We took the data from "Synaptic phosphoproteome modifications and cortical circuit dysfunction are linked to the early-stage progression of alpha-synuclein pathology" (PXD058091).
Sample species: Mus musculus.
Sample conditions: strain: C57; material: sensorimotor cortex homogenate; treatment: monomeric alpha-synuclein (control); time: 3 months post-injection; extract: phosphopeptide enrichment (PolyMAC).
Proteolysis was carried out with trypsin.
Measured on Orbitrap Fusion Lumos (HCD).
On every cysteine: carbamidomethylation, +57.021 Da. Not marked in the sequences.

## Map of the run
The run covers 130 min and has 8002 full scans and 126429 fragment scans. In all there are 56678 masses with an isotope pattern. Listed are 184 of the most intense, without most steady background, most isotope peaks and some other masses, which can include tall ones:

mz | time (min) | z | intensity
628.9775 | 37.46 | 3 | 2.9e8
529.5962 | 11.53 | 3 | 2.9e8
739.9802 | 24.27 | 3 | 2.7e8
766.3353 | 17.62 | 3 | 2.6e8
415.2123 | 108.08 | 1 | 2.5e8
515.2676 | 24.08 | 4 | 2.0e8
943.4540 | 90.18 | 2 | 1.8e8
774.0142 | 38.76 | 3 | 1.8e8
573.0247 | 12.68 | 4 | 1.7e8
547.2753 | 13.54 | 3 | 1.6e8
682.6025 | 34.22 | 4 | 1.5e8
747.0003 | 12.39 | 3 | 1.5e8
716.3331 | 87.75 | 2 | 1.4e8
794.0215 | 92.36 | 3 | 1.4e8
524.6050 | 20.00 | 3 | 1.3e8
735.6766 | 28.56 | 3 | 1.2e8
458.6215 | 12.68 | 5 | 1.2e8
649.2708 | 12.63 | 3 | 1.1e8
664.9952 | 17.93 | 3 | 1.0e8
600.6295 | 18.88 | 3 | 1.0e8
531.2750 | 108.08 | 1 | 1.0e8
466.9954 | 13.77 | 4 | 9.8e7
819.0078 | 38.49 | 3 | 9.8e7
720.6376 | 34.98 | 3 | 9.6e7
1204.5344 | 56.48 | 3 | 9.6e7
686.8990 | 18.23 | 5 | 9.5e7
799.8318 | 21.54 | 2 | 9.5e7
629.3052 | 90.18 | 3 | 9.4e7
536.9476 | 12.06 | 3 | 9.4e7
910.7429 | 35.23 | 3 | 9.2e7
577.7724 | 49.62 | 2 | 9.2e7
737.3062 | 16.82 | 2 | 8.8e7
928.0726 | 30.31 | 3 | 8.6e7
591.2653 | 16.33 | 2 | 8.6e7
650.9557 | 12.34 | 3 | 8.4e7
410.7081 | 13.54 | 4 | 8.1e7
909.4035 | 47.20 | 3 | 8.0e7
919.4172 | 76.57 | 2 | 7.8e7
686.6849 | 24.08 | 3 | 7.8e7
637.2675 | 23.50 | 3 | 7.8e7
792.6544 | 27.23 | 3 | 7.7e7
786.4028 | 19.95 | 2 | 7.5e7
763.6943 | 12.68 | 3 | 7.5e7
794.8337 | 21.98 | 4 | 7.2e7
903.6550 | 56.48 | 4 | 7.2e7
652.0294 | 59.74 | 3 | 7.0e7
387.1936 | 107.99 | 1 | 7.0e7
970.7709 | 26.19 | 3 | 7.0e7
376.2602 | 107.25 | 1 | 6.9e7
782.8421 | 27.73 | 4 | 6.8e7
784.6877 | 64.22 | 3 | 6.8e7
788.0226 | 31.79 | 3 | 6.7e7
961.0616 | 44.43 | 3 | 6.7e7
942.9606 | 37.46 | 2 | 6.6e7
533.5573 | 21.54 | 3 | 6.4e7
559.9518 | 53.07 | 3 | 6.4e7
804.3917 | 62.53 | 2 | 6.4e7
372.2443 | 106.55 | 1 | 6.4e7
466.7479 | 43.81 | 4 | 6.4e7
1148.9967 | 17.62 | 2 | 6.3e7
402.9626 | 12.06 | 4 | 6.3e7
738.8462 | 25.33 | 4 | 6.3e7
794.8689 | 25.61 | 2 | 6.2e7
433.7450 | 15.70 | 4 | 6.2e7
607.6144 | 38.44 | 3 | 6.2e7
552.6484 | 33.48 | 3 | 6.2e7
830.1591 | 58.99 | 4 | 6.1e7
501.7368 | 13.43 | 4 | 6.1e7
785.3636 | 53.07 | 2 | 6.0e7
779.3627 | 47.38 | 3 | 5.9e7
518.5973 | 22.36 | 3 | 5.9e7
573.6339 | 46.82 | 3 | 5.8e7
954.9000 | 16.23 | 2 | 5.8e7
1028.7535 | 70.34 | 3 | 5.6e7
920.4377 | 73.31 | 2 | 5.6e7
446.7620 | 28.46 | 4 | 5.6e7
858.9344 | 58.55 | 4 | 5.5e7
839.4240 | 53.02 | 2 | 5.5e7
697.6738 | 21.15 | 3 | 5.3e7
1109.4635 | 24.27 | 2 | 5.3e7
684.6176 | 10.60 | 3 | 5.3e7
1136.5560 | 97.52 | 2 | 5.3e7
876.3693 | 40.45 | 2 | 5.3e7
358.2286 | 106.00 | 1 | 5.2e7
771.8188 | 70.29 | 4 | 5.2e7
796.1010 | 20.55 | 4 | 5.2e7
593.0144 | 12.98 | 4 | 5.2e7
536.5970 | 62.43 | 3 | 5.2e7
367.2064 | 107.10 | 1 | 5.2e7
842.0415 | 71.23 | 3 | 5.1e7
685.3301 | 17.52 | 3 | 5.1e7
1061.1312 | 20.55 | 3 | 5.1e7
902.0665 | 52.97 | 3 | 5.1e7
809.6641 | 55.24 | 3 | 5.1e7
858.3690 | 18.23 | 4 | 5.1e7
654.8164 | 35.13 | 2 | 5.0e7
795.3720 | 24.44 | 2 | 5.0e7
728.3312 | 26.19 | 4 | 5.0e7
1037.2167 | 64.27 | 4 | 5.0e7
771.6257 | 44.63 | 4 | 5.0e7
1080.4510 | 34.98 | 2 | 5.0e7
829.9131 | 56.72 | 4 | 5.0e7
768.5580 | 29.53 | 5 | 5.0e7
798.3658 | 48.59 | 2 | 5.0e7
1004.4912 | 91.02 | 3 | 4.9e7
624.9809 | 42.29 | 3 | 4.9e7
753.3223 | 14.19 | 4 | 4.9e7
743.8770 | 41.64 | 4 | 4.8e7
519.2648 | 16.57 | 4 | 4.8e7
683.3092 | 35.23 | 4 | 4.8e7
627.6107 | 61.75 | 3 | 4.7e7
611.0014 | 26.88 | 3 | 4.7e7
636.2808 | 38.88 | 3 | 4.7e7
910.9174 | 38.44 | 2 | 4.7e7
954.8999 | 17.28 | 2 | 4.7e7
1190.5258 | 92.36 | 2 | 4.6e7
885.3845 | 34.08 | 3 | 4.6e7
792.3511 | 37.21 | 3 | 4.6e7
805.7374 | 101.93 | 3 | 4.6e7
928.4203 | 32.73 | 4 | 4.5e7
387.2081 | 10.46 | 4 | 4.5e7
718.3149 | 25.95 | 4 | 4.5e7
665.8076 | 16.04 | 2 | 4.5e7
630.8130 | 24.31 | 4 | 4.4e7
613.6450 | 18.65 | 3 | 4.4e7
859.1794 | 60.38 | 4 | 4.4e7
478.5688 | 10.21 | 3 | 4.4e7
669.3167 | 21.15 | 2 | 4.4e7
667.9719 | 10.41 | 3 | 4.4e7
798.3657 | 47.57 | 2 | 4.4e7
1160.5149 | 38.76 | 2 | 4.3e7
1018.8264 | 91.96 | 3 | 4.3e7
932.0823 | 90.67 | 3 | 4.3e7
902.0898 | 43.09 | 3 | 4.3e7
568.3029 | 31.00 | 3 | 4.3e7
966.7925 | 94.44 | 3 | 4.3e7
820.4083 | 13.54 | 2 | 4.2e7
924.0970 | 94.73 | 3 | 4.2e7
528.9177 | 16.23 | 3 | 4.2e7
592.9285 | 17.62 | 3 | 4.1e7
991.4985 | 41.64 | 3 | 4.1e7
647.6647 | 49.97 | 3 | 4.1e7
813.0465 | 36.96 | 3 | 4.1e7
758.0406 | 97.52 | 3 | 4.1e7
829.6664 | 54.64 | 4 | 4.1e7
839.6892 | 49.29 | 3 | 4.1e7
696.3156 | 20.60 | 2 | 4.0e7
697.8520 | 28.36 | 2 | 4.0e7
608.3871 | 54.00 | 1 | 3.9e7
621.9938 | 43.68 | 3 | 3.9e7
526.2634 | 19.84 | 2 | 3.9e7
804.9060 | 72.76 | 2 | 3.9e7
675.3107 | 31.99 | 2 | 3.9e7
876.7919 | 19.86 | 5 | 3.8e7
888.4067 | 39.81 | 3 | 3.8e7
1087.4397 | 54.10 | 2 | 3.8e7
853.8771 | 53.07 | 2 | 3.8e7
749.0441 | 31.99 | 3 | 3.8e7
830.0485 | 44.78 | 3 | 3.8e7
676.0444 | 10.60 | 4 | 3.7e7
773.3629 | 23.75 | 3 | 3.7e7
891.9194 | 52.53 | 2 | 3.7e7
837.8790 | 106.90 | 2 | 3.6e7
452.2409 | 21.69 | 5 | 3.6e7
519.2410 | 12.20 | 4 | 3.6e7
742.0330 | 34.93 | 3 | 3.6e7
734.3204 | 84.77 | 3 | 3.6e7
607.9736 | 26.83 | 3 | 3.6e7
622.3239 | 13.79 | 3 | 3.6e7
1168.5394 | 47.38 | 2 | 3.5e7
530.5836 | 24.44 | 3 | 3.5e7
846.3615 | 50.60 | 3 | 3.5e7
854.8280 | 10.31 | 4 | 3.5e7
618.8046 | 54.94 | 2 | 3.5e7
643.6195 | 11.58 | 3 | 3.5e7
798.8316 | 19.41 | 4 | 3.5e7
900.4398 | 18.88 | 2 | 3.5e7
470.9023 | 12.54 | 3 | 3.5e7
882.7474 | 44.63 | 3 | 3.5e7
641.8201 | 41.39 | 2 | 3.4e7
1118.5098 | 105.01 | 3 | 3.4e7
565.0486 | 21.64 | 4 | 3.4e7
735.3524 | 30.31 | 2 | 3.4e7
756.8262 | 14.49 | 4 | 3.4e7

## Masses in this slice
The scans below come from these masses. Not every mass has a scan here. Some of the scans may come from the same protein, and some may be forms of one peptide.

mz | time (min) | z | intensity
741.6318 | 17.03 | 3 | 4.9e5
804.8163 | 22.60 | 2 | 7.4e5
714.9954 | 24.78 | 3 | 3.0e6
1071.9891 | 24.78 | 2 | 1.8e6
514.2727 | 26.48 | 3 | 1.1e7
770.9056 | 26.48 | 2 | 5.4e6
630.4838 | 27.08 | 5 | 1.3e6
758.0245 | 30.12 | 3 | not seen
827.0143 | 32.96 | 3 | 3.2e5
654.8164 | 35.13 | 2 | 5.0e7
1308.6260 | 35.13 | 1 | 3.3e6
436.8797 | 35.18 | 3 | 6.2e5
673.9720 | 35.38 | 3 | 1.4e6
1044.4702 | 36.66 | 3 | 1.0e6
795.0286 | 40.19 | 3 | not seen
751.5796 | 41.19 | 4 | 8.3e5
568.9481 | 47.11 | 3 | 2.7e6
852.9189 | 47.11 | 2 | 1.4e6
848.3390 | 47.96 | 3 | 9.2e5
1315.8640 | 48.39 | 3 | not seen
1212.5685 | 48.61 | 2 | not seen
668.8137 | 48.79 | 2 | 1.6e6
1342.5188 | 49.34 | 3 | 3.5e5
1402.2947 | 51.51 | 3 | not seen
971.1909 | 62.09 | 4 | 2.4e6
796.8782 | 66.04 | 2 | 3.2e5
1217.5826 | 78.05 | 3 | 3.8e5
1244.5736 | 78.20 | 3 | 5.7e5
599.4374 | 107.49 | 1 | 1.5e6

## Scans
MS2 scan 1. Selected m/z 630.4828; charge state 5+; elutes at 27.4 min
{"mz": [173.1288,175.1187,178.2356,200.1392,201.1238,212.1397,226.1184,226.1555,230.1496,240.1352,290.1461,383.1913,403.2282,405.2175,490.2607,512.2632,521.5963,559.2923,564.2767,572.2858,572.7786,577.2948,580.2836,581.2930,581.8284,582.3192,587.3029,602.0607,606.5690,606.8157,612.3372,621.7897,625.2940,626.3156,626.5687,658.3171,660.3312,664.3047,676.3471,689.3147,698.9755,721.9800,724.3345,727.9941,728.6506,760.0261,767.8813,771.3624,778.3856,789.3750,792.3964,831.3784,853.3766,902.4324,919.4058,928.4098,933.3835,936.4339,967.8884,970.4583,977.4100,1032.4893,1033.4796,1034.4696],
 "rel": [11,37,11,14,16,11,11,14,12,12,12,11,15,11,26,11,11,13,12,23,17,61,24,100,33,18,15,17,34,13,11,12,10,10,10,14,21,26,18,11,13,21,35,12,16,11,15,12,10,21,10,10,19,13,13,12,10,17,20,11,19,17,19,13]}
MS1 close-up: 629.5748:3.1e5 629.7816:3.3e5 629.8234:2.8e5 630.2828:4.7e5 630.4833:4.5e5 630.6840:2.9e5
Explained peaks: y1+ = 175.1187 | y2+ = 290.1461 | y3+ = 403.2282 | y4+ = 490.2607 | y5+ = 577.2948 | y6+ = 724.3345 | y7+ = 853.3766 | b2+ = 230.1496 | b21+++ = 698.9755 | b22+++ = 727.9941 | y5-H2O+ = 559.2923 | y6-CH4SO+ = 660.3312 | y7-CH4SO+ = 789.3750 | b2-H2O+ = 212.1397 | b8-H3PO4++ = 405.2175 | b13-NH3++ = 658.3171
First choice: KTPEGRAS[+79.9663]PALGSGHHDGSGDSLEM[+15.9949]SSLDR with an M+1 precursor (confidence 0.75) or KT[+79.9663]PEGRASPALGSGHHDGSGDSLEM[+15.9949]SSLDR with an M+1 precursor (confidence 0.10) or another sequence or form (confidence 0.15)
Localization is not certain.
Source protein: Mitochondrial import receptor subunit TOM70 (Tomm70, Q9CZW5), if the peptide is right

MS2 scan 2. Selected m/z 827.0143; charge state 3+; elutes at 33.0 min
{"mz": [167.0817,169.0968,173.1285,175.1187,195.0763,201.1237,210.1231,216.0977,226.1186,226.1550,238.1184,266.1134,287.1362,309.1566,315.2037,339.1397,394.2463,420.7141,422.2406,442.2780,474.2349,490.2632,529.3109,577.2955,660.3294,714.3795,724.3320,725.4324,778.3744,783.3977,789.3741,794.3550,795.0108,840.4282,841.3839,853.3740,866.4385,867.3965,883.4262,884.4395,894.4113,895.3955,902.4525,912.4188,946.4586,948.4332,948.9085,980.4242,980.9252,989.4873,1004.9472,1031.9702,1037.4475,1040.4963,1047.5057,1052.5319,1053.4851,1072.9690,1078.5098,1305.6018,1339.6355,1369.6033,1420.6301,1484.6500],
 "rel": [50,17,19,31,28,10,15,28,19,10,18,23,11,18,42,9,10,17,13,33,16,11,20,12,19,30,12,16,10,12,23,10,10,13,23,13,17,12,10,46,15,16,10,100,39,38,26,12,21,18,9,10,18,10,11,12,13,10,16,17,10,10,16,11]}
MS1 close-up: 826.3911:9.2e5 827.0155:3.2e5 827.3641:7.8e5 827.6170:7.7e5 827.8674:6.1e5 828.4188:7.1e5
Explained peaks: y1+ = 175.1187 | y4+ = 490.2632 | y5+ = 577.2955 | y6+ = 724.3320 | y7+ = 853.3740 | y9+ = 1053.4851 | y13+ = 1369.6033 | y19++ = 980.4242 | y6-CH4SO+ = 660.3294 | y7-CH4SO+ = 789.3741 | y8-H2O+ = 948.4332 | y9-CH4SO+ = 989.4873 | y13-CH4SO+ = 1305.6018 | y14-CH4SO+ = 1420.6301 | b3-H3PO4+ = 238.1184 | b4-H3PO4+ = 309.1566 | b5-H3PO4+ = 422.2406 | precursor-H3PO4+++ = 794.3550 | y19++ iso1 = 980.9252
First choice: AS[+79.9663]PALGSGHHDGSGDSLEM[+15.9949]SSLDR (confidence 0.90)
Source protein: Mitochondrial import receptor subunit TOM70 (Tomm70, Q9CZW5)

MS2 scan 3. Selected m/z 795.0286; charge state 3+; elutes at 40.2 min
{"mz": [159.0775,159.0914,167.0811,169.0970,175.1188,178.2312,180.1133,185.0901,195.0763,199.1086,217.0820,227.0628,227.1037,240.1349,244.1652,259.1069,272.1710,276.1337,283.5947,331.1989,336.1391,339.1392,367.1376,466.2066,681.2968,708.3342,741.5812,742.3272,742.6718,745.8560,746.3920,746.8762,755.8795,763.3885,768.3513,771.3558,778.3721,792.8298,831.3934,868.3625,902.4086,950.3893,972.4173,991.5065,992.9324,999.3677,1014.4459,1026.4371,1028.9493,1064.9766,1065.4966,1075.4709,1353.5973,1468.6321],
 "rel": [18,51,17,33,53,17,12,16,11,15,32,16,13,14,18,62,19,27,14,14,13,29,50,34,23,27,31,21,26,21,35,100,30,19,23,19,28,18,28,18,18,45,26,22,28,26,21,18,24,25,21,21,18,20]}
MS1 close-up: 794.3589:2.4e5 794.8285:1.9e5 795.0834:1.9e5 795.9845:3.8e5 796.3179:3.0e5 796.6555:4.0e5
Explained peaks: y1+ = 175.1188 | y6+ = 708.3342 | y13+ = 1353.5973 | y14+ = 1468.6321 | y19++ = 972.4173 | y20++ = 1028.9493 | b2+ = 159.0775 | b9+ = 778.3721
First choice: ASPALGSGHHDGSGDSLEMSSLDR (confidence 0.90)
Source protein: Mitochondrial import receptor subunit TOM70 (Tomm70, Q9CZW5)

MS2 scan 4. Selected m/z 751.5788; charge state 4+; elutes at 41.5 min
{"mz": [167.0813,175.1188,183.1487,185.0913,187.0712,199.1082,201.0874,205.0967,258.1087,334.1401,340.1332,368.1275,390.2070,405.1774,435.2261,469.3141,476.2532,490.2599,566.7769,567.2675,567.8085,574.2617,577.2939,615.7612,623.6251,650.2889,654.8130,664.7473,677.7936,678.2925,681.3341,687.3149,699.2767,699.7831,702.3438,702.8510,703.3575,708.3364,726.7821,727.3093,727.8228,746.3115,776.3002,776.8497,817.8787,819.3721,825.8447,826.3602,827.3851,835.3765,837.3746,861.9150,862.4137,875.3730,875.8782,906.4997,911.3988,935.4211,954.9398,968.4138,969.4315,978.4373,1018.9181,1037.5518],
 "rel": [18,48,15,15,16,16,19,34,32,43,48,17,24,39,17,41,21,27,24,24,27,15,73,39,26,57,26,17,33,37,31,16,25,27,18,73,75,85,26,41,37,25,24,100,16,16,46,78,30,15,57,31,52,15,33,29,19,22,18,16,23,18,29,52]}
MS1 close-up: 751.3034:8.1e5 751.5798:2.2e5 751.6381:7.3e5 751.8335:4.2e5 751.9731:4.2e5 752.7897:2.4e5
Compared with scan 2, the neutral mass is about 524.27 Da heavier. The peaks in common include that scan's y1+, y4+ and y5+.
Explained peaks: y1+ = 175.1188 | y4+ = 490.2599 | y5+ = 577.2939 | y6+ = 708.3364 | y7+ = 837.3746 | b2+ = 199.1082 | b16++ = 825.8447 | y7-H2O+ = 819.3721 | b7-H3PO4+ = 681.3341 | b21-H3PO4++ = 978.4373 | b21-NH3++ = 1018.9181
First choice: TPEGRAS[+79.9663]PALGSGHHDGSGDSLEMSSLDR (confidence 0.75) or T[+79.9663]PEGRASPALGSGHHDGSGDSLEMSSLDR (confidence 0.10) or another sequence or form (confidence 0.15)
Localization is not certain.
Source protein: Mitochondrial import receptor subunit TOM70 (Tomm70, Q9CZW5)

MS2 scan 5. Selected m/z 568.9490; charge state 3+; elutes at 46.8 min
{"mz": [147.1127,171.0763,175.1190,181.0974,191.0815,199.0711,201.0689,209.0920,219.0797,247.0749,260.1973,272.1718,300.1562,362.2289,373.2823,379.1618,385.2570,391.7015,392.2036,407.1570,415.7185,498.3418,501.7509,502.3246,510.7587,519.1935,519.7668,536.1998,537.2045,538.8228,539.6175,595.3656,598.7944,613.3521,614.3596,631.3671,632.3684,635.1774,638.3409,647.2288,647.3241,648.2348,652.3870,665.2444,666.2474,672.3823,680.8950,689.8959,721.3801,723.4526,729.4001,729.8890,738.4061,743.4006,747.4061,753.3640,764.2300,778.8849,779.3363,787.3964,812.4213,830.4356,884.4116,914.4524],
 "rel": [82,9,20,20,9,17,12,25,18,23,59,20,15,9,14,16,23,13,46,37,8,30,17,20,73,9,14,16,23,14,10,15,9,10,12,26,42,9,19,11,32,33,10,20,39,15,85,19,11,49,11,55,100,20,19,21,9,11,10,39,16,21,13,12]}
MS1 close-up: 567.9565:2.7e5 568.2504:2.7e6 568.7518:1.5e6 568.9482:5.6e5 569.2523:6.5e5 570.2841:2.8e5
Explained peaks: y1+ = 175.1190 | y2+ = 272.1718 | y3+ = 385.2570 | y4+ = 498.3418 | y6+ = 723.4526 | y6++ = 362.2289 | y12++ = 729.8890 | y13++ = 787.3964 | b2+ = 247.0749 | y9-H3PO4++ = 538.8228 | y10-H3PO4++ = 595.3656 | y11-H3PO4++ = 652.3870 | y12-H3PO4++ = 680.8950 | y13-H3PO4++ = 738.4061 | y13-NH3++ = 778.8849 | b8-H3PO4+ = 884.4116 | a2+ = 219.0797
First choice: MDGNLRQS[+79.9663]PQLLPR (confidence 0.99)
Source protein: Metaxin (Mtx3, D3YTP3)

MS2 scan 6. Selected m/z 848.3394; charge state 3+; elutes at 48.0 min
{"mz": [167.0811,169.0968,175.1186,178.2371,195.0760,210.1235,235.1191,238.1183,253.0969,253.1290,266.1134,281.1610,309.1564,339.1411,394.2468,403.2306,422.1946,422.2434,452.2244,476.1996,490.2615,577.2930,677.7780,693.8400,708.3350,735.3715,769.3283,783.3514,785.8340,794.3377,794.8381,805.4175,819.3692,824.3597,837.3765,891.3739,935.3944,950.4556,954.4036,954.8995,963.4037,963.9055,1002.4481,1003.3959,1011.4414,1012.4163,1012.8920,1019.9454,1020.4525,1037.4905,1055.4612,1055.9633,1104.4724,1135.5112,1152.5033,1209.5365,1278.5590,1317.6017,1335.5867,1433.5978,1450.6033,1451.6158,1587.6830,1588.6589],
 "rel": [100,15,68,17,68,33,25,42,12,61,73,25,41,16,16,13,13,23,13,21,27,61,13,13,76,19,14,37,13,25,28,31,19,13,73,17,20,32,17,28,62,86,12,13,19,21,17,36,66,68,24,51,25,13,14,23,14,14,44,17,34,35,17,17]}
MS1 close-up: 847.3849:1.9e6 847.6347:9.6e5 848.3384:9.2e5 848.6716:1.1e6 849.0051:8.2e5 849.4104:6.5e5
Against scan 2, this peptide measures about 63.98 Da heavier. The peaks in common include that scan's y1+, y4+ and y5+.
Explained peaks: y1+ = 175.1186 | y3+ = 403.2306 | y4+ = 490.2615 | y5+ = 577.2930 | y6+ = 708.3350 | y7+ = 837.3765 | y8+ = 950.4556 | y9+ = 1037.4905 | y10+ = 1152.5033 | y11+ = 1209.5365 | y7-H2O+ = 819.3692 | y9-NH3+ = 1020.4525 | y12-H3PO4+ = 1278.5590 | y13-H3PO4+ = 1335.5867 | y14-H3PO4+ = 1450.6033 | y15-H3PO4+ = 1587.6830 | y15-H3PO4++ = 794.3377 | y17-H3PO4++ = 891.3739 | y19-H3PO4++ = 963.4037 | y19-H2O++ = 1003.3959 | y20-H3PO4++ = 1019.9454 | y21-H3PO4++ = 1055.4612 | b3-H3PO4+ = 238.1183 | b4-H3PO4+ = 309.1564 | b5-H3PO4+ = 422.2434 | internal PA = 169.0968 | internal GSGH = 339.1411 | y15-H3PO4++ iso1 = 794.8381 | y19-H3PO4++ iso1 = 963.9055 | y21-H3PO4++ iso1 = 1055.9633 | y14-H3PO4+ iso1 = 1451.6158
First choice: AS[+79.9663]PALGSGHHDGS[+79.9663]GDSLEMSSLDR (confidence 0.99)
Source protein: Mitochondrial import receptor subunit TOM70 (Tomm70, Q9CZW5)

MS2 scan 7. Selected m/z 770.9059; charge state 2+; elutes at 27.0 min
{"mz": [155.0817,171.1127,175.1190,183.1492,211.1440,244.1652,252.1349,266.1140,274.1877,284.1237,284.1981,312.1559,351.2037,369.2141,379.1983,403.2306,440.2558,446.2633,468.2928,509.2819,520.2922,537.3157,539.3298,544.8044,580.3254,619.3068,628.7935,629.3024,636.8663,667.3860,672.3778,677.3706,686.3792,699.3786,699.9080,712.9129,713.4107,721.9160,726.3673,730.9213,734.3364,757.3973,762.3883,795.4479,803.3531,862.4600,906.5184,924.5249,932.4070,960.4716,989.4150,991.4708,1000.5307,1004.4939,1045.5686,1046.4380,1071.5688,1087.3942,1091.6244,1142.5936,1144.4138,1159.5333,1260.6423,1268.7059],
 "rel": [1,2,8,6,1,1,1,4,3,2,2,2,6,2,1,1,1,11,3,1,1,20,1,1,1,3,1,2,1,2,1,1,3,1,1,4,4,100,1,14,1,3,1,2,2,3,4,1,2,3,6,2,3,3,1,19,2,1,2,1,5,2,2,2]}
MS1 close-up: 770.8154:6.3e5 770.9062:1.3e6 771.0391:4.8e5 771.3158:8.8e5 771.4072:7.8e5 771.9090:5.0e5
Explained peaks: y1+ = 175.1190 | y4+ = 440.2558 | y5+ = 537.3157 | y8++ = 446.2633 | y12++ = 629.3024 | b2+ = 171.1127 | b3+ = 284.1981 | b10+ = 1004.4939 | y5-NH3+ = 520.2922 | y10-H3PO4++ = 509.2819 | y11-H3PO4++ = 544.8044 | y12-H3PO4++ = 580.3254 | y13-H3PO4++ = 636.8663 | y14-H3PO4++ = 672.3778 | b10-H3PO4+ = 906.5184 | b14-H3PO4+ = 1268.7059 | precursor-H3PO4++ = 721.9160 | precursor-NH3++ = 762.3883
First choice: VALAAGS[+79.9663]PTRPPPAR (confidence 0.98)
Source protein: Apical junction component 1 homolog (Ajm1, A2AJA9)

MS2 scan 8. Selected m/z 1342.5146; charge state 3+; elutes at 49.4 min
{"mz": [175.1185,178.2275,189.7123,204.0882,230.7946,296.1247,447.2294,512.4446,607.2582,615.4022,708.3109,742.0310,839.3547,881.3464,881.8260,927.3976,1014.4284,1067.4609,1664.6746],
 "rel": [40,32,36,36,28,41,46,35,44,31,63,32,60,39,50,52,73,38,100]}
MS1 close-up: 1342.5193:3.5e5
Explained peaks: y1+ = 175.1185 | y4+ = 447.2294 | y5+ = 607.2582 | y6+ = 708.3109 | y7+ = 839.3547 | y9+ = 1067.4609 | b11+ = 1014.4284
First choice: SPPASAGSTEEPTGSGEAADAS[+79.9663]PEPS[+79.9663]ADEDDLMTCSNAR with an M+1 precursor (confidence 0.20) or SPPASAGSTEEPTGS[+79.9663]GEAADAS[+79.9663]PEPSADEDDLMTCSNAR with an M+1 precursor (confidence 0.15) or SPPASAGSTEEPT[+79.9663]GSGEAADAS[+79.9663]PEPSADEDDLMTCSNAR with an M+1 precursor (confidence 0.10) or another sequence or form (confidence 0.55)
Localization is not certain.
Source protein: Apical junction component 1 homolog (Ajm1, A2AJA9), if the peptide is right

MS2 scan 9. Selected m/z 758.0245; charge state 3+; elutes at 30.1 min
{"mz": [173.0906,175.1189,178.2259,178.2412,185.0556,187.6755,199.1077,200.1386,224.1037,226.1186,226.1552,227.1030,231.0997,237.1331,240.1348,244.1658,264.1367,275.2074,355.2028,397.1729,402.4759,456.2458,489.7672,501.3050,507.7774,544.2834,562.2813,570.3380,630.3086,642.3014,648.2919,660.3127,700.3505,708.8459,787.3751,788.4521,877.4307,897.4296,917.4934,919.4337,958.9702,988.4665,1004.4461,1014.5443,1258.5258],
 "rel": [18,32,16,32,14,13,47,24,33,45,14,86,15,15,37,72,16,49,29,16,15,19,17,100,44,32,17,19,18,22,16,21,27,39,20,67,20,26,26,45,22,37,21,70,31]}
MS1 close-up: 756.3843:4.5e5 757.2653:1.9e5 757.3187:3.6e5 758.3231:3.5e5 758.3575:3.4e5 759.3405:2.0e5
Explained peaks: y2+ = 275.2074 | y4+ = 501.3050 | y7+ = 788.4521 | y8+ = 917.4934 | y9+ = 1014.5443 | y9++ = 507.7774 | b2+ = 173.0906 | b12+ = 1258.5258
First choice: ATS[+79.9663]PPHLDGTSNPESTVPEKK (confidence 0.60) or ATSPPHLDGTS[+79.9663]NPESTVPEKK (confidence 0.20) or ATSPPHLDGT[+79.9663]SNPESTVPEKK (confidence 0.05) or another sequence or form (confidence 0.15)
Localization is not certain.
Source protein: Protein PML (Pml, Q60953)

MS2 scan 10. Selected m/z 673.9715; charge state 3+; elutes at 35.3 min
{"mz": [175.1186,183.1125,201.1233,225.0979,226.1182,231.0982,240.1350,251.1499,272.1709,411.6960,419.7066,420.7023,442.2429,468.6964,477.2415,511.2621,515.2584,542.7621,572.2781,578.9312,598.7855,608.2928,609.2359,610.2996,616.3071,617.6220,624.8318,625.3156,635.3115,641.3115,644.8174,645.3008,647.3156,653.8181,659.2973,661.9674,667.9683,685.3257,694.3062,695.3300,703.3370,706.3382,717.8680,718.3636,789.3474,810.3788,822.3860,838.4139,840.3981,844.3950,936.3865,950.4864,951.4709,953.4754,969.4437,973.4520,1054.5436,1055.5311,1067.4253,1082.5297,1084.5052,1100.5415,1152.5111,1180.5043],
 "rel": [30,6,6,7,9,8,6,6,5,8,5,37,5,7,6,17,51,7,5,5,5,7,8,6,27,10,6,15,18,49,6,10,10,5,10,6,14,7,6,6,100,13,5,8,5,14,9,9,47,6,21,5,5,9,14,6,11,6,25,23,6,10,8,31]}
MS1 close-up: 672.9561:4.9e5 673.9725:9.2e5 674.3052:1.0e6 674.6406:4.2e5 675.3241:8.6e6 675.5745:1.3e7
Explained peaks: y1+ = 175.1186 | y5+ = 515.2584 | y6+ = 616.3071 | y7+ = 703.3370 | y8+ = 840.3981 | y8++ = 420.7023 | y9+ = 953.4754 | y9++ = 477.2415 | y10+ = 1084.5052 | y10++ = 542.7621 | y13++ = 706.3382 | y15+++ = 578.9312 | b4+ = 442.2429 | b5+ = 609.2359 | b8+ = 936.3865 | b8++ = 468.6964 | b9+ = 1067.4253 | b10+ = 1180.5043 | b11++ = 659.2973 | y7-H2O+ = 685.3257 | y8-H2O+ = 822.3860 | y8-H2O++ = 411.6960 | b5-H3PO4+ = 511.2621 | b8-H3PO4+ = 838.4139 | b8-H3PO4++ = 419.7066 | b9-H3PO4+ = 969.4437 | b10-H3PO4+ = 1082.5297 | b11-H3PO4++ = 610.2996 | b12-H3PO4++ = 653.8181 | a10+ = 1152.5111 | precursor-H3PO4+++ = 641.3115 | precursor-H2O+++ = 667.9683 | internal HS = 225.0979 | internal PAG = 226.1182 | internal TE = 231.0982 | internal LH = 251.1499 | internal PTEML = 572.2781
First choice: VADRS[+79.9663]PTEMLHSTPAGDR (confidence 0.99)
Source protein: Transmembrane protein 41B (Tmem41b, Q8K1A5)

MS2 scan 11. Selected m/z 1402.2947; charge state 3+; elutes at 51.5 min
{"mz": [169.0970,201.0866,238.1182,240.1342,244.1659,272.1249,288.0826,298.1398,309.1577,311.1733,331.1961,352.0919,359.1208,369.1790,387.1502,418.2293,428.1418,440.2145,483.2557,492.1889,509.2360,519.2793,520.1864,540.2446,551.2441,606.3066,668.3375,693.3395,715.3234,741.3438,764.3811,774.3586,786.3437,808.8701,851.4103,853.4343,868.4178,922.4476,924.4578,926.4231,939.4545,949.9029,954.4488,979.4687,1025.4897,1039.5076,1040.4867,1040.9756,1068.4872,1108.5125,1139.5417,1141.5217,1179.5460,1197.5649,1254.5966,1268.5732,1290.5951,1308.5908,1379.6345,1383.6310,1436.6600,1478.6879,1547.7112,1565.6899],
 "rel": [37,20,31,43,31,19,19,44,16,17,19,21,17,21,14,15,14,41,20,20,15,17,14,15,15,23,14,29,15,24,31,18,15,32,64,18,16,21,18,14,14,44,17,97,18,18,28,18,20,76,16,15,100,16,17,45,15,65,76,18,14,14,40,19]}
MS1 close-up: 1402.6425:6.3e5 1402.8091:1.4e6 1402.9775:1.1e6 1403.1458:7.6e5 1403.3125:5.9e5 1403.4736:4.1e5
Explained peaks: no ion series assigned
First choice: no peptide assigned

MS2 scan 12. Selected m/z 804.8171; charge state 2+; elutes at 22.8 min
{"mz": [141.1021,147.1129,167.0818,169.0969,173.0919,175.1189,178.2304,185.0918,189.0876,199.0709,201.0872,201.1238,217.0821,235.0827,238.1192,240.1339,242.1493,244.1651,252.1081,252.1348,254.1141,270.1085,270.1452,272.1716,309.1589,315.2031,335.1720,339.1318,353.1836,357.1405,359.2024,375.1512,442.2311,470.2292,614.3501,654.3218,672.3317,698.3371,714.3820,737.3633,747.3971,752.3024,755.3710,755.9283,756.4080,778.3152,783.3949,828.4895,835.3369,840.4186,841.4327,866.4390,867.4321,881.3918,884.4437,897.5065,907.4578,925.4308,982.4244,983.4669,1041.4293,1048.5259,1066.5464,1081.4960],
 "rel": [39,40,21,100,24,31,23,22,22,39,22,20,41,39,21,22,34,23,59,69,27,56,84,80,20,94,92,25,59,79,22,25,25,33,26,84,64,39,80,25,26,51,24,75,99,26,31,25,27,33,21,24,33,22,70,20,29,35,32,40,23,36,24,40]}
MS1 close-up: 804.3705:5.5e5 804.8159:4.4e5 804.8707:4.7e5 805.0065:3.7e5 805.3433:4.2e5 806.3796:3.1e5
Explained peaks: y1+ = 175.1189 | y2+ = 272.1716 | y3+ = 359.2024 | y6+ = 672.3317 | y9+ = 1041.4293 | b2+ = 217.0821 | y6-H2O+ = 654.3218 | y7-H3PO4+ = 755.3710 | y7-H2O+ = 835.3369 | b2-H2O+ = 199.0709 | b3-H2O+ = 270.1085 | b4-H3PO4+ = 357.1405 | b5-H3PO4+ = 470.2292 | a2+ = 189.0876
First choice: DTAS[+79.9663]LSTT[+79.9663]PSESPR (confidence 0.35) or DTAS[+79.9663]LSTTPS[+79.9663]ESPR (confidence 0.25) or DTASLS[+79.9663]TTPSES[+79.9663]PR (confidence 0.10) or DTAS[+79.9663]LSTTPSES[+79.9663]PR (confidence 0.05) or another sequence or form (confidence 0.25)
Localization is not certain.
Source protein: Gephyrin (Gphn, Q8BUV3), if the peptide is right

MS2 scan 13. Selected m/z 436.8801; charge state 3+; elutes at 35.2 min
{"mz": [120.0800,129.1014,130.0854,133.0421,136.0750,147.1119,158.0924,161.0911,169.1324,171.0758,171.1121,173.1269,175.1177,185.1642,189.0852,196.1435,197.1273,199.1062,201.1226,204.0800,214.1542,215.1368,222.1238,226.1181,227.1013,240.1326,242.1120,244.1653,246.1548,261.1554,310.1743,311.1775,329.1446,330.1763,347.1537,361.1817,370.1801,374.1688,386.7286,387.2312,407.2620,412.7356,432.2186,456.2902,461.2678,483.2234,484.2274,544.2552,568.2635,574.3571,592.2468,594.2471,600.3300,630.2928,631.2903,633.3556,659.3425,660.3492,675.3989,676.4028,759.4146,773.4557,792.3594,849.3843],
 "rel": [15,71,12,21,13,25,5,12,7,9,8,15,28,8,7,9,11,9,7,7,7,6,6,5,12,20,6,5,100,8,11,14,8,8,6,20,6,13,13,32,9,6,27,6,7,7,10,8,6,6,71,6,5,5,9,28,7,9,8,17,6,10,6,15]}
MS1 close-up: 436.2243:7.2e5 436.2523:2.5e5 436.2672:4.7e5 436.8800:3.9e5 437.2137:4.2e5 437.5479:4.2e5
Explained peaks: y1+ = 175.1177 | y2+ = 246.1548 | y3+ = 361.1817 | y4+ = 432.2186 | y5+ = 592.2468 | y7+ = 792.3594 | y8+ = 849.3843 | b2+ = 189.0852 | b4+ = 347.1537 | y1-NH3+ = 158.0924 | b2-H2O+ = 171.0758 | b3-H2O+ = 242.1120 | b4-H2O+ = 329.1446 | a2+ = 161.0911 | C(cam) immonium = 133.0421
First choice: TSASIGSLCADAR (confidence 0.99)
Source protein: Myelin proteolipid protein (Plp1, P60202)

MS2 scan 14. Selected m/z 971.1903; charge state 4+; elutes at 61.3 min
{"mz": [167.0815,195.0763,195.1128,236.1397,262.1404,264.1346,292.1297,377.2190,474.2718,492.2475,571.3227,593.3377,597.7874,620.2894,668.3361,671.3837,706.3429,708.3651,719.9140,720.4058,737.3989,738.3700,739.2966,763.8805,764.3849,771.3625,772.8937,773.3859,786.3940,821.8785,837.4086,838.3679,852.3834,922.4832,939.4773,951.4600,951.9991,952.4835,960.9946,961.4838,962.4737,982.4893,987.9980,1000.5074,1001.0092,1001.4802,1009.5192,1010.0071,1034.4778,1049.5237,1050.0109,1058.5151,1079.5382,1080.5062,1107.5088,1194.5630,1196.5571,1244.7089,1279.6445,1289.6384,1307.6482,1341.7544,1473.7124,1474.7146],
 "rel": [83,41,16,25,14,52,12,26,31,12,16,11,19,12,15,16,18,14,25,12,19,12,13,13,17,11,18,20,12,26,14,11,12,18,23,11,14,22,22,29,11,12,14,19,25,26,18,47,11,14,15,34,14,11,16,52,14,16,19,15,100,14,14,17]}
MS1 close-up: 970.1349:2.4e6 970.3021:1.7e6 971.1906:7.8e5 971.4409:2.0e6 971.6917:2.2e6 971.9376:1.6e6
Explained peaks: y2+ = 262.1404 | y5+ = 620.2894 | y8+ = 982.4893 | y14++ = 821.8785 | y19++ = 1107.5088 | b5+ = 593.3377 | b6+ = 708.3651 | b7+ = 837.4086 | b9+ = 1079.5382 | b10+ = 1194.5630 | b10++ = 597.7874 | b11+ = 1307.6482 | y14-H3PO4++ = 772.8937 | y19-H3PO4++ = 1058.5151 | b11-H2O+ = 1289.6384 | b13-H3PO4+ = 1473.7124 | b13-H3PO4+ iso1 = 1474.7146
First choice: VKEVHDELEDLPS[+79.9663]PPPPLS[+79.9663]PPPTTS[+79.9663]PHKQTEDK (confidence 0.70) or VKEVHDELEDLPS[+79.9663]PPPPLS[+79.9663]PPPTT[+79.9663]SPHKQTEDK (confidence 0.10) or VKEVHDELEDLPS[+79.9663]PPPPLS[+79.9663]PPPT[+79.9663]TSPHKQTEDK (confidence 0.10)
Localization is not certain.
Source protein: Gephyrin (Gphn, Q8BUV3)

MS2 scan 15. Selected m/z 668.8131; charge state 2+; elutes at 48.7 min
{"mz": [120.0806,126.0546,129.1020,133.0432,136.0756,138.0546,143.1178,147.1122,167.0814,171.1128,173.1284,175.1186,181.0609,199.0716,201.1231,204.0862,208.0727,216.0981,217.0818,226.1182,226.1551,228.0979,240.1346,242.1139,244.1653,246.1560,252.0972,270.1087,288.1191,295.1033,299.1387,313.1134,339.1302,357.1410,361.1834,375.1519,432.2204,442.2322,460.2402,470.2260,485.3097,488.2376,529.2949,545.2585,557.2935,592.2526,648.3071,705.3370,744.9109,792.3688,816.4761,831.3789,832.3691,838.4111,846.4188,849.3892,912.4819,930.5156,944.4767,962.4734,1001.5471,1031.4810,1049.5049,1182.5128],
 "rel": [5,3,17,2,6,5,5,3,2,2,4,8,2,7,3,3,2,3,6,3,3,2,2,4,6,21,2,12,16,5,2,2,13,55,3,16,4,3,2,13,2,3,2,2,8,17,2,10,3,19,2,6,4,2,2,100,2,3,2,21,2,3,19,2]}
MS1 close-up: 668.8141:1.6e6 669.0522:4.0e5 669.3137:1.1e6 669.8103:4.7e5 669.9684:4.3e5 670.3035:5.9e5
Relative to scan 13, the neutral mass is about 27.99 Da heavier. The peaks in common include that scan's y1+, y2+, y3+, y4+, y5+, y7+ and y8+. Moved by the same mass: scan 13's b2+ to 217.0818, b4+ to 375.1519.
Explained peaks: y1+ = 175.1186 | y2+ = 246.1560 | y3+ = 361.1834 | y4+ = 432.2204 | y5+ = 592.2526 | y6+ = 705.3370 | y7+ = 792.3688 | y8+ = 849.3892 | y9+ = 962.4734 | y10+ = 1049.5049 | b2+ = 217.0818 | b3+ = 288.1191 | b4+ = 375.1519 | b5+ = 488.2376 | b6+ = 545.2585 | y8-H2O+ = 831.3789 | y8-NH3+ = 832.3691 | b2-H2O+ = 199.0716 | b3-H2O+ = 270.1087 | b4-H2O+ = 357.1410 | b5-H2O+ = 470.2260 | a5+ = 460.2402 | internal IG-CO = 143.1178 | internal IG = 171.1128 | internal SI-CO = 173.1284 | internal SI = 201.1231 | C(cam) immonium = 133.0432
First choice: [+27.9949]-TSASIGSLCADAR (confidence 0.90)
Source protein: Myelin proteolipid protein (Plp1, P60202)

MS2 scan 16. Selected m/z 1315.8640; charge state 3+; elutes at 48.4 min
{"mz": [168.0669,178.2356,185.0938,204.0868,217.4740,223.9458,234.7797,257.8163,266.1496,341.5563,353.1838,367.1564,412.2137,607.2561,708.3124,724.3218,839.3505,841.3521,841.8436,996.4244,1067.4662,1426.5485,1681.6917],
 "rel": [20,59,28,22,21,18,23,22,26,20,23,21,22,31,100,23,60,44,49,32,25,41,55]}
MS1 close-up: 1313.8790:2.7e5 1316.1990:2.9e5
Explained peaks: y5+ = 607.2561 | y6+ = 708.3124 | y7+ = 839.3505 | y9+ = 1067.4662 | y12+ = 1426.5485 | y15+ = 1681.6917 | y15++ = 841.3521 | b2+ = 185.0938 | b4+ = 353.1838 | b11-H2O+ = 996.4244 | internal PPA = 266.1496
First choice: SPPASAGSTEEPTGSGEAADAS[+79.9663]PEPSADEDDLMTCSNAR with an M+1 precursor (confidence 0.20) or SPPASAGS[+79.9663]TEEPTGSGEAADASPEPSADEDDLMTCSNAR with an M+1 precursor (confidence 0.15) or SPPASAGST[+79.9663]EEPTGSGEAADASPEPSADEDDLMTCSNAR with an M+1 precursor (confidence 0.10) or SPPAS[+79.9663]AGSTEEPTGSGEAADASPEPSADEDDLMTCSNAR with an M+1 precursor (confidence 0.10) or another sequence or form (confidence 0.45)
Localization is not certain.
Source protein: Apical junction component 1 homolog (Ajm1, A2AJA9), if the peptide is right

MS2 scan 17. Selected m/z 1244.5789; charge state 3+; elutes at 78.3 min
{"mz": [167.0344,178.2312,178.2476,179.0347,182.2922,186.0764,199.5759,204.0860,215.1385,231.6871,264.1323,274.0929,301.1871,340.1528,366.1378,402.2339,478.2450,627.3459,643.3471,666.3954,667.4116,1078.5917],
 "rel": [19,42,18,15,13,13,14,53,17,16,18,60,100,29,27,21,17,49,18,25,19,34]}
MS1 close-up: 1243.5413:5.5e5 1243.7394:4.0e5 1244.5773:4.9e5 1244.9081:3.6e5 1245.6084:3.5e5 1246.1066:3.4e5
Explained peaks: y3+ = 301.1871 | y4+ = 402.2339 | y7+ = 627.3459 | y12+ = 1078.5917
First choice: AMVADNSVGDIES[+79.9663]PVTPSTPGSPPVS[+79.9663]PGPLSPGATPGK with an M+1 precursor (confidence 0.15) or AMVADNSVGDIESPVT[+79.9663]PSTPGSPPVS[+79.9663]PGPLSPGATPGK with an M+1 precursor (confidence 0.05) or AMVADNSVGDIESPVTPST[+79.9663]PGSPPVS[+79.9663]PGPLSPGATPGK with an M+1 precursor (confidence 0.05) or AMVADNSVGDIESPVTPSTPGS[+79.9663]PPVS[+79.9663]PGPLSPGATPGK with an M+1 precursor (confidence 0.05) or another sequence or form (confidence 0.70)
Localization is not certain.
Source protein: RELT-like protein 1 (Rell1, Q8K2J7), if the peptide is right

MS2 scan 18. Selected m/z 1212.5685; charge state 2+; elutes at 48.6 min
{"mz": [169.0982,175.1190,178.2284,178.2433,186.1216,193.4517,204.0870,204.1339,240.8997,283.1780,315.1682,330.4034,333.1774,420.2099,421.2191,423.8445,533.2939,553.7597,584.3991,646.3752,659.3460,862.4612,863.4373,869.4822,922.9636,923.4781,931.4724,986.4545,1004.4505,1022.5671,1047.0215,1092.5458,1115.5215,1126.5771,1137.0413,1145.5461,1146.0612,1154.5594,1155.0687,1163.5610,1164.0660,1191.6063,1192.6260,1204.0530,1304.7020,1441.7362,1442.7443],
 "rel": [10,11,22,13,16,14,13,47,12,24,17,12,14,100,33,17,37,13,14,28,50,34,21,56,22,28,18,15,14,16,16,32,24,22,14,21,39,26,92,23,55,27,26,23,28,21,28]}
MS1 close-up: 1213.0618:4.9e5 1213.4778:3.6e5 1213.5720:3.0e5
Explained peaks: y2+ = 204.1339 | y3+ = 333.1774 | y4+ = 420.2099 | y5+ = 533.2939 | y6+ = 646.3752 | y10+ = 1092.5458 | y11+ = 1191.6063 | y12+ = 1304.7020 | y13+ = 1441.7362 | y16++ = 862.4612 | y3-H2O+ = 315.1682 | precursor-H3PO4++ = 1163.5610 | precursor-NH3++ = 1204.0530 | internal PGK = 283.1780 | precursor-H3PO4++ iso1 = 1164.0660 | y13+ iso1 = 1442.7443
First choice: ESTESS[+79.9663]PGKHLVTSEELISEGK (confidence 0.30) or ESTES[+79.9663]SPGKHLVTSEELISEGK (confidence 0.25) or ES[+79.9663]TESSPGKHLVTSEELISEGK (confidence 0.20) or EST[+79.9663]ESSPGKHLVTSEELISEGK (confidence 0.15)
Localization is not certain.
Source protein: ADP-sugar pyrophosphatase (Nudt5, Q9JKX6)

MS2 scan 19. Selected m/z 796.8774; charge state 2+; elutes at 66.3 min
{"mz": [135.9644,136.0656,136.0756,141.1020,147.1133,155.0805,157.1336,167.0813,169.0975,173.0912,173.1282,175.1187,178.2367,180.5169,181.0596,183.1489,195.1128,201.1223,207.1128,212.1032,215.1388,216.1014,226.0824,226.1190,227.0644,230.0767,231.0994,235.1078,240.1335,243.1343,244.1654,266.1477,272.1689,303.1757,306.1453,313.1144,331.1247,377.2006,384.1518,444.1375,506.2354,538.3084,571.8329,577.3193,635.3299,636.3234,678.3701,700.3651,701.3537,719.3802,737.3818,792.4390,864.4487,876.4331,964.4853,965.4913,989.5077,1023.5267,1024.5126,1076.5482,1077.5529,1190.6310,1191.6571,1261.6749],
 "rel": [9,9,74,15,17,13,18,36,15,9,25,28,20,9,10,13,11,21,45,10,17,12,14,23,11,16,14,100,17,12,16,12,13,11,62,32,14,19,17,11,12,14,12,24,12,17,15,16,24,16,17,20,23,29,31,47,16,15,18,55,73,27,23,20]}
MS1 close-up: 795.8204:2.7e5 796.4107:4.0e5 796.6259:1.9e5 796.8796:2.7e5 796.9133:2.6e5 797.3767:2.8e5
Explained peaks: y1+ = 147.1133 | y3+ = 377.2006 | y5+ = 577.3193 | y6+ = 678.3701 | b2+ = 235.1078 | b3+ = 306.1453 | y8-H3PO4+ = 876.4331 | y9-H3PO4+ = 989.5077 | y10-H3PO4+ = 1076.5482 | a2+ = 207.1128 | Y immonium = 136.0756 | y10-H3PO4+ iso1 = 1077.5529
First choice: YAALSLS[+79.9663]ETSLTEK (confidence 0.95)
Source protein: Apical junction component 1 homolog (Ajm1, A2AJA9)

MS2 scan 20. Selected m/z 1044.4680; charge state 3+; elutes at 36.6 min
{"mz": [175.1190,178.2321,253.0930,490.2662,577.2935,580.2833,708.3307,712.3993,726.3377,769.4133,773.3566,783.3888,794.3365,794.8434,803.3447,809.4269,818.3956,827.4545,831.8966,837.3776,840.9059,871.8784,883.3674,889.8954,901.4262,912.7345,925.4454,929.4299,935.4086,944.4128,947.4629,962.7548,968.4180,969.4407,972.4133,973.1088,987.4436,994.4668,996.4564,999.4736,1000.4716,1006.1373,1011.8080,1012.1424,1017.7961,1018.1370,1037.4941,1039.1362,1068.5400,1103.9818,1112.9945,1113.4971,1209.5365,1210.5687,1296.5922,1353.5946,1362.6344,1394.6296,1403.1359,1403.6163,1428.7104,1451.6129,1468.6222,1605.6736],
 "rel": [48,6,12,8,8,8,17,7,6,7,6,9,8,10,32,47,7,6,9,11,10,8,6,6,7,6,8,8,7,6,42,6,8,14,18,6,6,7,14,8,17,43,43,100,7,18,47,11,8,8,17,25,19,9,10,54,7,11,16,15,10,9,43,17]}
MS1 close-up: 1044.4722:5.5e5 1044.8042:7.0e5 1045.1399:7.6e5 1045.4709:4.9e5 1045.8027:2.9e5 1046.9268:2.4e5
Against scan 6, the neutral mass is about 588.39 Da heavier. Shared peaks include scan 6's y1+, y4+, y5+, y6+, y7+, y9+ and y11+.
Explained peaks: y1+ = 175.1190 | y4+ = 490.2662 | y5+ = 577.2935 | y6+ = 708.3307 | y7+ = 837.3776 | y9+ = 1037.4941 | y11+ = 1209.5365 | y12+ = 1296.5922 | y13+ = 1353.5946 | y14+ = 1468.6222 | y15+ = 1605.6736 | y15++ = 803.3447 | y16++ = 871.8784 | y19++ = 972.4133 | y22++ = 1112.9945 | y28++ = 1451.6129 | b17++ = 889.8954 | y15-H2O++ = 794.3365 | y15-NH3++ = 794.8434 | y22-H2O++ = 1103.9818 | b8-H3PO4+ = 809.4269 | b9-NH3+ = 987.4436 | b15-H3PO4+ = 1428.7104 | b16-H3PO4++ = 783.3888 | b17-H3PO4++ = 840.9059 | precursor-H3PO4+++ = 1011.8080 | internal HD = 253.0930 | precursor-H3PO4+++ iso1 = 1012.1424 | y22++ iso1 = 1113.4971
First choice: KTPEGRAS[+79.9663]PALGSGHHDGSGDSLEMSSLDR (confidence 0.55) or KT[+79.9663]PEGRASPALGSGHHDGSGDSLEMSSLDR (confidence 0.40)
Localization is not certain.
Source protein: Mitochondrial import receptor subunit TOM70 (Tomm70, Q9CZW5)

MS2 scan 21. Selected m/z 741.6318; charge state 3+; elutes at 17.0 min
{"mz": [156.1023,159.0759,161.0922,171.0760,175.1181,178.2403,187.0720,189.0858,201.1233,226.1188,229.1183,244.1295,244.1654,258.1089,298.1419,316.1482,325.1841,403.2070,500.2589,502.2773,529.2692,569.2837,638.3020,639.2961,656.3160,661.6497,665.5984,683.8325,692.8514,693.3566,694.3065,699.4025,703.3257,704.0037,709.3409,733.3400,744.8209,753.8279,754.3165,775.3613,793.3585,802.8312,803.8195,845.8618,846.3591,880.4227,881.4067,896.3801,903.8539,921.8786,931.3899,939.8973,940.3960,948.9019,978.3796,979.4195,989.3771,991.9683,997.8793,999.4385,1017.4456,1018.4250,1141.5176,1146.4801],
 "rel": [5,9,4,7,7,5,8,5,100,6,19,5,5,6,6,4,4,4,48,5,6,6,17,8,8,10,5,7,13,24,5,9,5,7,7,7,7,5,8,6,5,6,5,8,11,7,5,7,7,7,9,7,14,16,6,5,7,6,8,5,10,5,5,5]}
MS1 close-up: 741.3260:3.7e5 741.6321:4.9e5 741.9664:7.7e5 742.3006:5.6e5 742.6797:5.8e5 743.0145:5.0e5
Explained peaks: y1+ = 175.1181 | y5+ = 403.2070 | y6+ = 500.2589 | y10+ = 978.3796 | y15++ = 802.8312 | y17++ = 903.8539 | y19++ = 997.8793 | y19+++ = 665.5984 | b2+ = 229.1183 | b3+ = 316.1482 | b9+ = 979.4195 | y7-H3PO4+ = 569.2837 | y8-H3PO4+ = 656.3160 | y9-H3PO4+ = 793.3585 | y11-H3PO4+ = 1017.4456 | y15-H3PO4++ = 753.8279 | y19-H3PO4++ = 948.9019 | y19-NH3++ = 989.3771 | b3-H2O+ = 298.1419 | a2+ = 201.1233 | internal ST-CO = 161.0922 | internal ST-H2O = 171.0760 | internal ST = 189.0858
First choice: DLSTSDTCVEHSHSS[+79.9663]PGGGGR (confidence 0.95) or DLSTSDTCVEHSHS[+79.9663]SPGGGGR (confidence 0.05)
Localization is not certain.
Source protein: Potassium channel subfamily K member 3 (Kcnk3, O35111)

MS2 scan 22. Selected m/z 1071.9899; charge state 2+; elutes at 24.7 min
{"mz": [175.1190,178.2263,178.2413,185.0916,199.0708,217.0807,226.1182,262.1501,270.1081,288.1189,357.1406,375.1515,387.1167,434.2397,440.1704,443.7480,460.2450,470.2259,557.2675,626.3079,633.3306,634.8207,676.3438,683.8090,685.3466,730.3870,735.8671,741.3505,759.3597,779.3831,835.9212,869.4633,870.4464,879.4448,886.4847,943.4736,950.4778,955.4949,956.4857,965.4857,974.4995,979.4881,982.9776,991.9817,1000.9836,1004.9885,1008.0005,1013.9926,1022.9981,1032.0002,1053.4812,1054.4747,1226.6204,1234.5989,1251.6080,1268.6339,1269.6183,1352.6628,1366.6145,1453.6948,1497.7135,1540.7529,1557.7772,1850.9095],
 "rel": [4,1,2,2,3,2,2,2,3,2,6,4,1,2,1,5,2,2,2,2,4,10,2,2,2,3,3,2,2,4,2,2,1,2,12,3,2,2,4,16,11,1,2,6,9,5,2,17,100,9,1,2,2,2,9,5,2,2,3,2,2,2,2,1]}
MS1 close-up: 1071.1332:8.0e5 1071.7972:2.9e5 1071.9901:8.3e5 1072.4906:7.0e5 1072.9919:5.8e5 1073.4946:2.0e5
Explained peaks: y1+ = 175.1190 | y2+ = 262.1501 | y4+ = 434.2397 | y6+ = 633.3306 | y8+ = 886.4847 | y9+ = 1053.4812 | y12+ = 1366.6145 | y12++ = 683.8090 | b2+ = 217.0807 | b3+ = 288.1189 | b4+ = 375.1515 | y8-NH3+ = 869.4633 | y12-H3PO4+ = 1268.6339 | y12-H3PO4++ = 634.8207 | y13-H3PO4++ = 685.3466 | y14-H3PO4++ = 735.8671 | y15-H3PO4+ = 1557.7772 | y15-H3PO4++ = 779.3831 | y16-H3PO4++ = 835.9212 | y17-H3PO4++ = 879.4448 | y19-H3PO4++ = 965.4857 | b2-H2O+ = 199.0708 | b3-H2O+ = 270.1081 | b4-H2O+ = 357.1406 | b5-H2O+ = 470.2259 | b8-H2O+ = 759.3597 | precursor-H3PO4++ = 1022.9981 | internal PS = 185.0916
First choice: DTASLSTTPSES[+79.9663]PRAQATSR (confidence 0.85) or DTASLSTTPS[+79.9663]ESPRAQATSR (confidence 0.15)
Localization is not certain.
Source protein: Gephyrin (Gphn, Q8BUV3)

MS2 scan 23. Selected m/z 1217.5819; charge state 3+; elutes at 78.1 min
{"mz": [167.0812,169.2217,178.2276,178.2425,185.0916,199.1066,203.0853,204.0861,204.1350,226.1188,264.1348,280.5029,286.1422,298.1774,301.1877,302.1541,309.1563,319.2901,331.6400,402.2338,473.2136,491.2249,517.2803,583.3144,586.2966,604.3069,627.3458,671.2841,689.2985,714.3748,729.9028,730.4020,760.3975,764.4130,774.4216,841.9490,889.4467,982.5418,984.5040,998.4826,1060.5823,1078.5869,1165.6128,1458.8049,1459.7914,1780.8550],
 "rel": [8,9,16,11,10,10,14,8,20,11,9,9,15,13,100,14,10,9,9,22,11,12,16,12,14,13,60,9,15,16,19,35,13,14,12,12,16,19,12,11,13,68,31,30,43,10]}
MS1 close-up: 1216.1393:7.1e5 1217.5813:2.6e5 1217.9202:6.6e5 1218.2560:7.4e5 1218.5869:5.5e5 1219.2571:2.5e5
Explained peaks: y2+ = 204.1350 | y3+ = 301.1877 | y4+ = 402.2338 | y7+ = 627.3458 | y8+ = 714.3748 | y12+ = 1078.5869 | y13+ = 1165.6128 | y13++ = 583.3144 | y16+ = 1458.8049 | y16++ = 729.9028 | b2+ = 203.0853 | b3+ = 302.1541 | b7+ = 689.2985 | y12-H2O+ = 1060.5823 | y17-H3PO4++ = 764.4130 | b7-H2O+ = 671.2841 | internal SP-H2O = 167.0812 | internal SP = 185.0916 | internal TP = 199.1066 | internal PGA = 226.1188 | internal VAD = 286.1422 | internal PVT = 298.1774
First choice: AMVADNSVGDIESPVTPSTPGS[+79.9663]PPVSPGPLSPGATPGK (confidence 0.35) or AMVADNSVGDIES[+79.9663]PVTPSTPGSPPVSPGPLSPGATPGK (confidence 0.20) or AMVADNSVGDIESPVTPST[+79.9663]PGSPPVSPGPLSPGATPGK (confidence 0.15) or AMVADNSVGDIESPVT[+79.9663]PSTPGSPPVSPGPLSPGATPGK (confidence 0.10) or another sequence or form (confidence 0.20)
Localization is not certain.
Source protein: RELT-like protein 1 (Rell1, Q8K2J7)

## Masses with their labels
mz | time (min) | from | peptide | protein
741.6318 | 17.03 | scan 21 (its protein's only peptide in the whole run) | DLSTSDTCVEHSHSS[+79.9663]PGGGGR (site uncertain) | Kcnk3 (rests on one peptide)
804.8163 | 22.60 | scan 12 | DTAS[+79.9663]LSTT[+79.9663]PSESPR (only a guess) | Gphn, if the peptide is right
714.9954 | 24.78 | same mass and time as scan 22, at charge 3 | DTASLSTTPSES[+79.9663]PRAQATSR (site uncertain) | Gphn
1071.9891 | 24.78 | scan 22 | DTASLSTTPSES[+79.9663]PRAQATSR (site uncertain) | Gphn
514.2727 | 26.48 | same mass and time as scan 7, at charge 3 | VALAAGS[+79.9663]PTRPPPAR | Ajm1
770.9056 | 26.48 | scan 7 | VALAAGS[+79.9663]PTRPPPAR | Ajm1
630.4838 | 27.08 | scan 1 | KTPEGRAS[+79.9663]PALGSGHHDGSGDSLEM[+15.9949]SSLDR with an M+1 precursor (uncertain) | Tomm70, if the peptide is right
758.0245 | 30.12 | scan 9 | ATS[+79.9663]PPHLDGTSNPESTVPEKK (site uncertain) | Pml
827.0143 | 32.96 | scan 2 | AS[+79.9663]PALGSGHHDGSGDSLEM[+15.9949]SSLDR | Tomm70
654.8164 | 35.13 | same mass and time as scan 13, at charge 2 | TSASIGSLCADAR | Plp1
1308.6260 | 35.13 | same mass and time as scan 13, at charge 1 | TSASIGSLCADAR | Plp1
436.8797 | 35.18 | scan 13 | TSASIGSLCADAR | Plp1
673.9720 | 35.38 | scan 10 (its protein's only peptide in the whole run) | VADRS[+79.9663]PTEMLHSTPAGDR | Tmem41b (rests on one peptide)
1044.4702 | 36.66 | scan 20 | KTPEGRAS[+79.9663]PALGSGHHDGSGDSLEMSSLDR (site uncertain) | Tomm70
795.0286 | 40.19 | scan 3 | ASPALGSGHHDGSGDSLEMSSLDR | Tomm70
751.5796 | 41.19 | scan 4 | TPEGRAS[+79.9663]PALGSGHHDGSGDSLEMSSLDR (site uncertain) | Tomm70
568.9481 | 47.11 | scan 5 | MDGNLRQS[+79.9663]PQLLPR | Mtx3
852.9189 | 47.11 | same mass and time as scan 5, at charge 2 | MDGNLRQS[+79.9663]PQLLPR | Mtx3
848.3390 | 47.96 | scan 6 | AS[+79.9663]PALGSGHHDGS[+79.9663]GDSLEMSSLDR | Tomm70
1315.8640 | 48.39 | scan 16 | SPPASAGSTEEPTGSGEAADAS[+79.9663]PEPSADEDDLMTCSNAR with an M+1 precursor (only a guess) | Ajm1, if the peptide is right
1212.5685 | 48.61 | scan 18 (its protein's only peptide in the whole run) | ESTESS[+79.9663]PGKHLVTSEELISEGK (site uncertain) | Nudt5 (rests on one peptide)
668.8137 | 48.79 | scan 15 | [+27.9949]-TSASIGSLCADAR | Plp1
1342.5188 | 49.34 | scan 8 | SPPASAGSTEEPTGSGEAADAS[+79.9663]PEPS[+79.9663]ADEDDLMTCSNAR with an M+1 precursor (only a guess) | Ajm1, if the peptide is right
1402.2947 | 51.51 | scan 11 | not assigned | -
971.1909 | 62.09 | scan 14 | VKEVHDELEDLPS[+79.9663]PPPPLS[+79.9663]PPPTTS[+79.9663]PHKQTEDK (site uncertain) | Gphn
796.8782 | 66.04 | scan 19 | YAALSLS[+79.9663]ETSLTEK | Ajm1
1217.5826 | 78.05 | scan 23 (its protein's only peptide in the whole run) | AMVADNSVGDIESPVTPSTPGS[+79.9663]PPVSPGPLSPGATPGK (site uncertain) | Rell1 (rests on one peptide)
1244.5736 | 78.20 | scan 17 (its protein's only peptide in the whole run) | AMVADNSVGDIES[+79.9663]PVTPSTPGSPPVS[+79.9663]PGPLSPGATPGK with an M+1 precursor (only a guess) | Rell1, if the peptide is right (rests on one peptide)
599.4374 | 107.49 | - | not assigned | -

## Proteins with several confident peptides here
- Scans 2, 3, 4, 6 and 20: 3 peptides of Mitochondrial import receptor subunit TOM70 (Tomm70, Q9CZW5). These scans cover residues 87-116 of its 611 residues. Scan 1 may belong here too.
- Scans 7 and 19: 2 peptides of Apical junction component 1 homolog (Ajm1, A2AJA9). These scans cover residues 503-516 and 848-862 of its 974 residues. Scans 8 and 16 may belong here too.
- Scans 14 and 22: 2 peptides of Gephyrin (Gphn, Q8BUV3). These scans cover residues 176-208 and 259-278 of its 769 residues. Scan 12 may belong here too.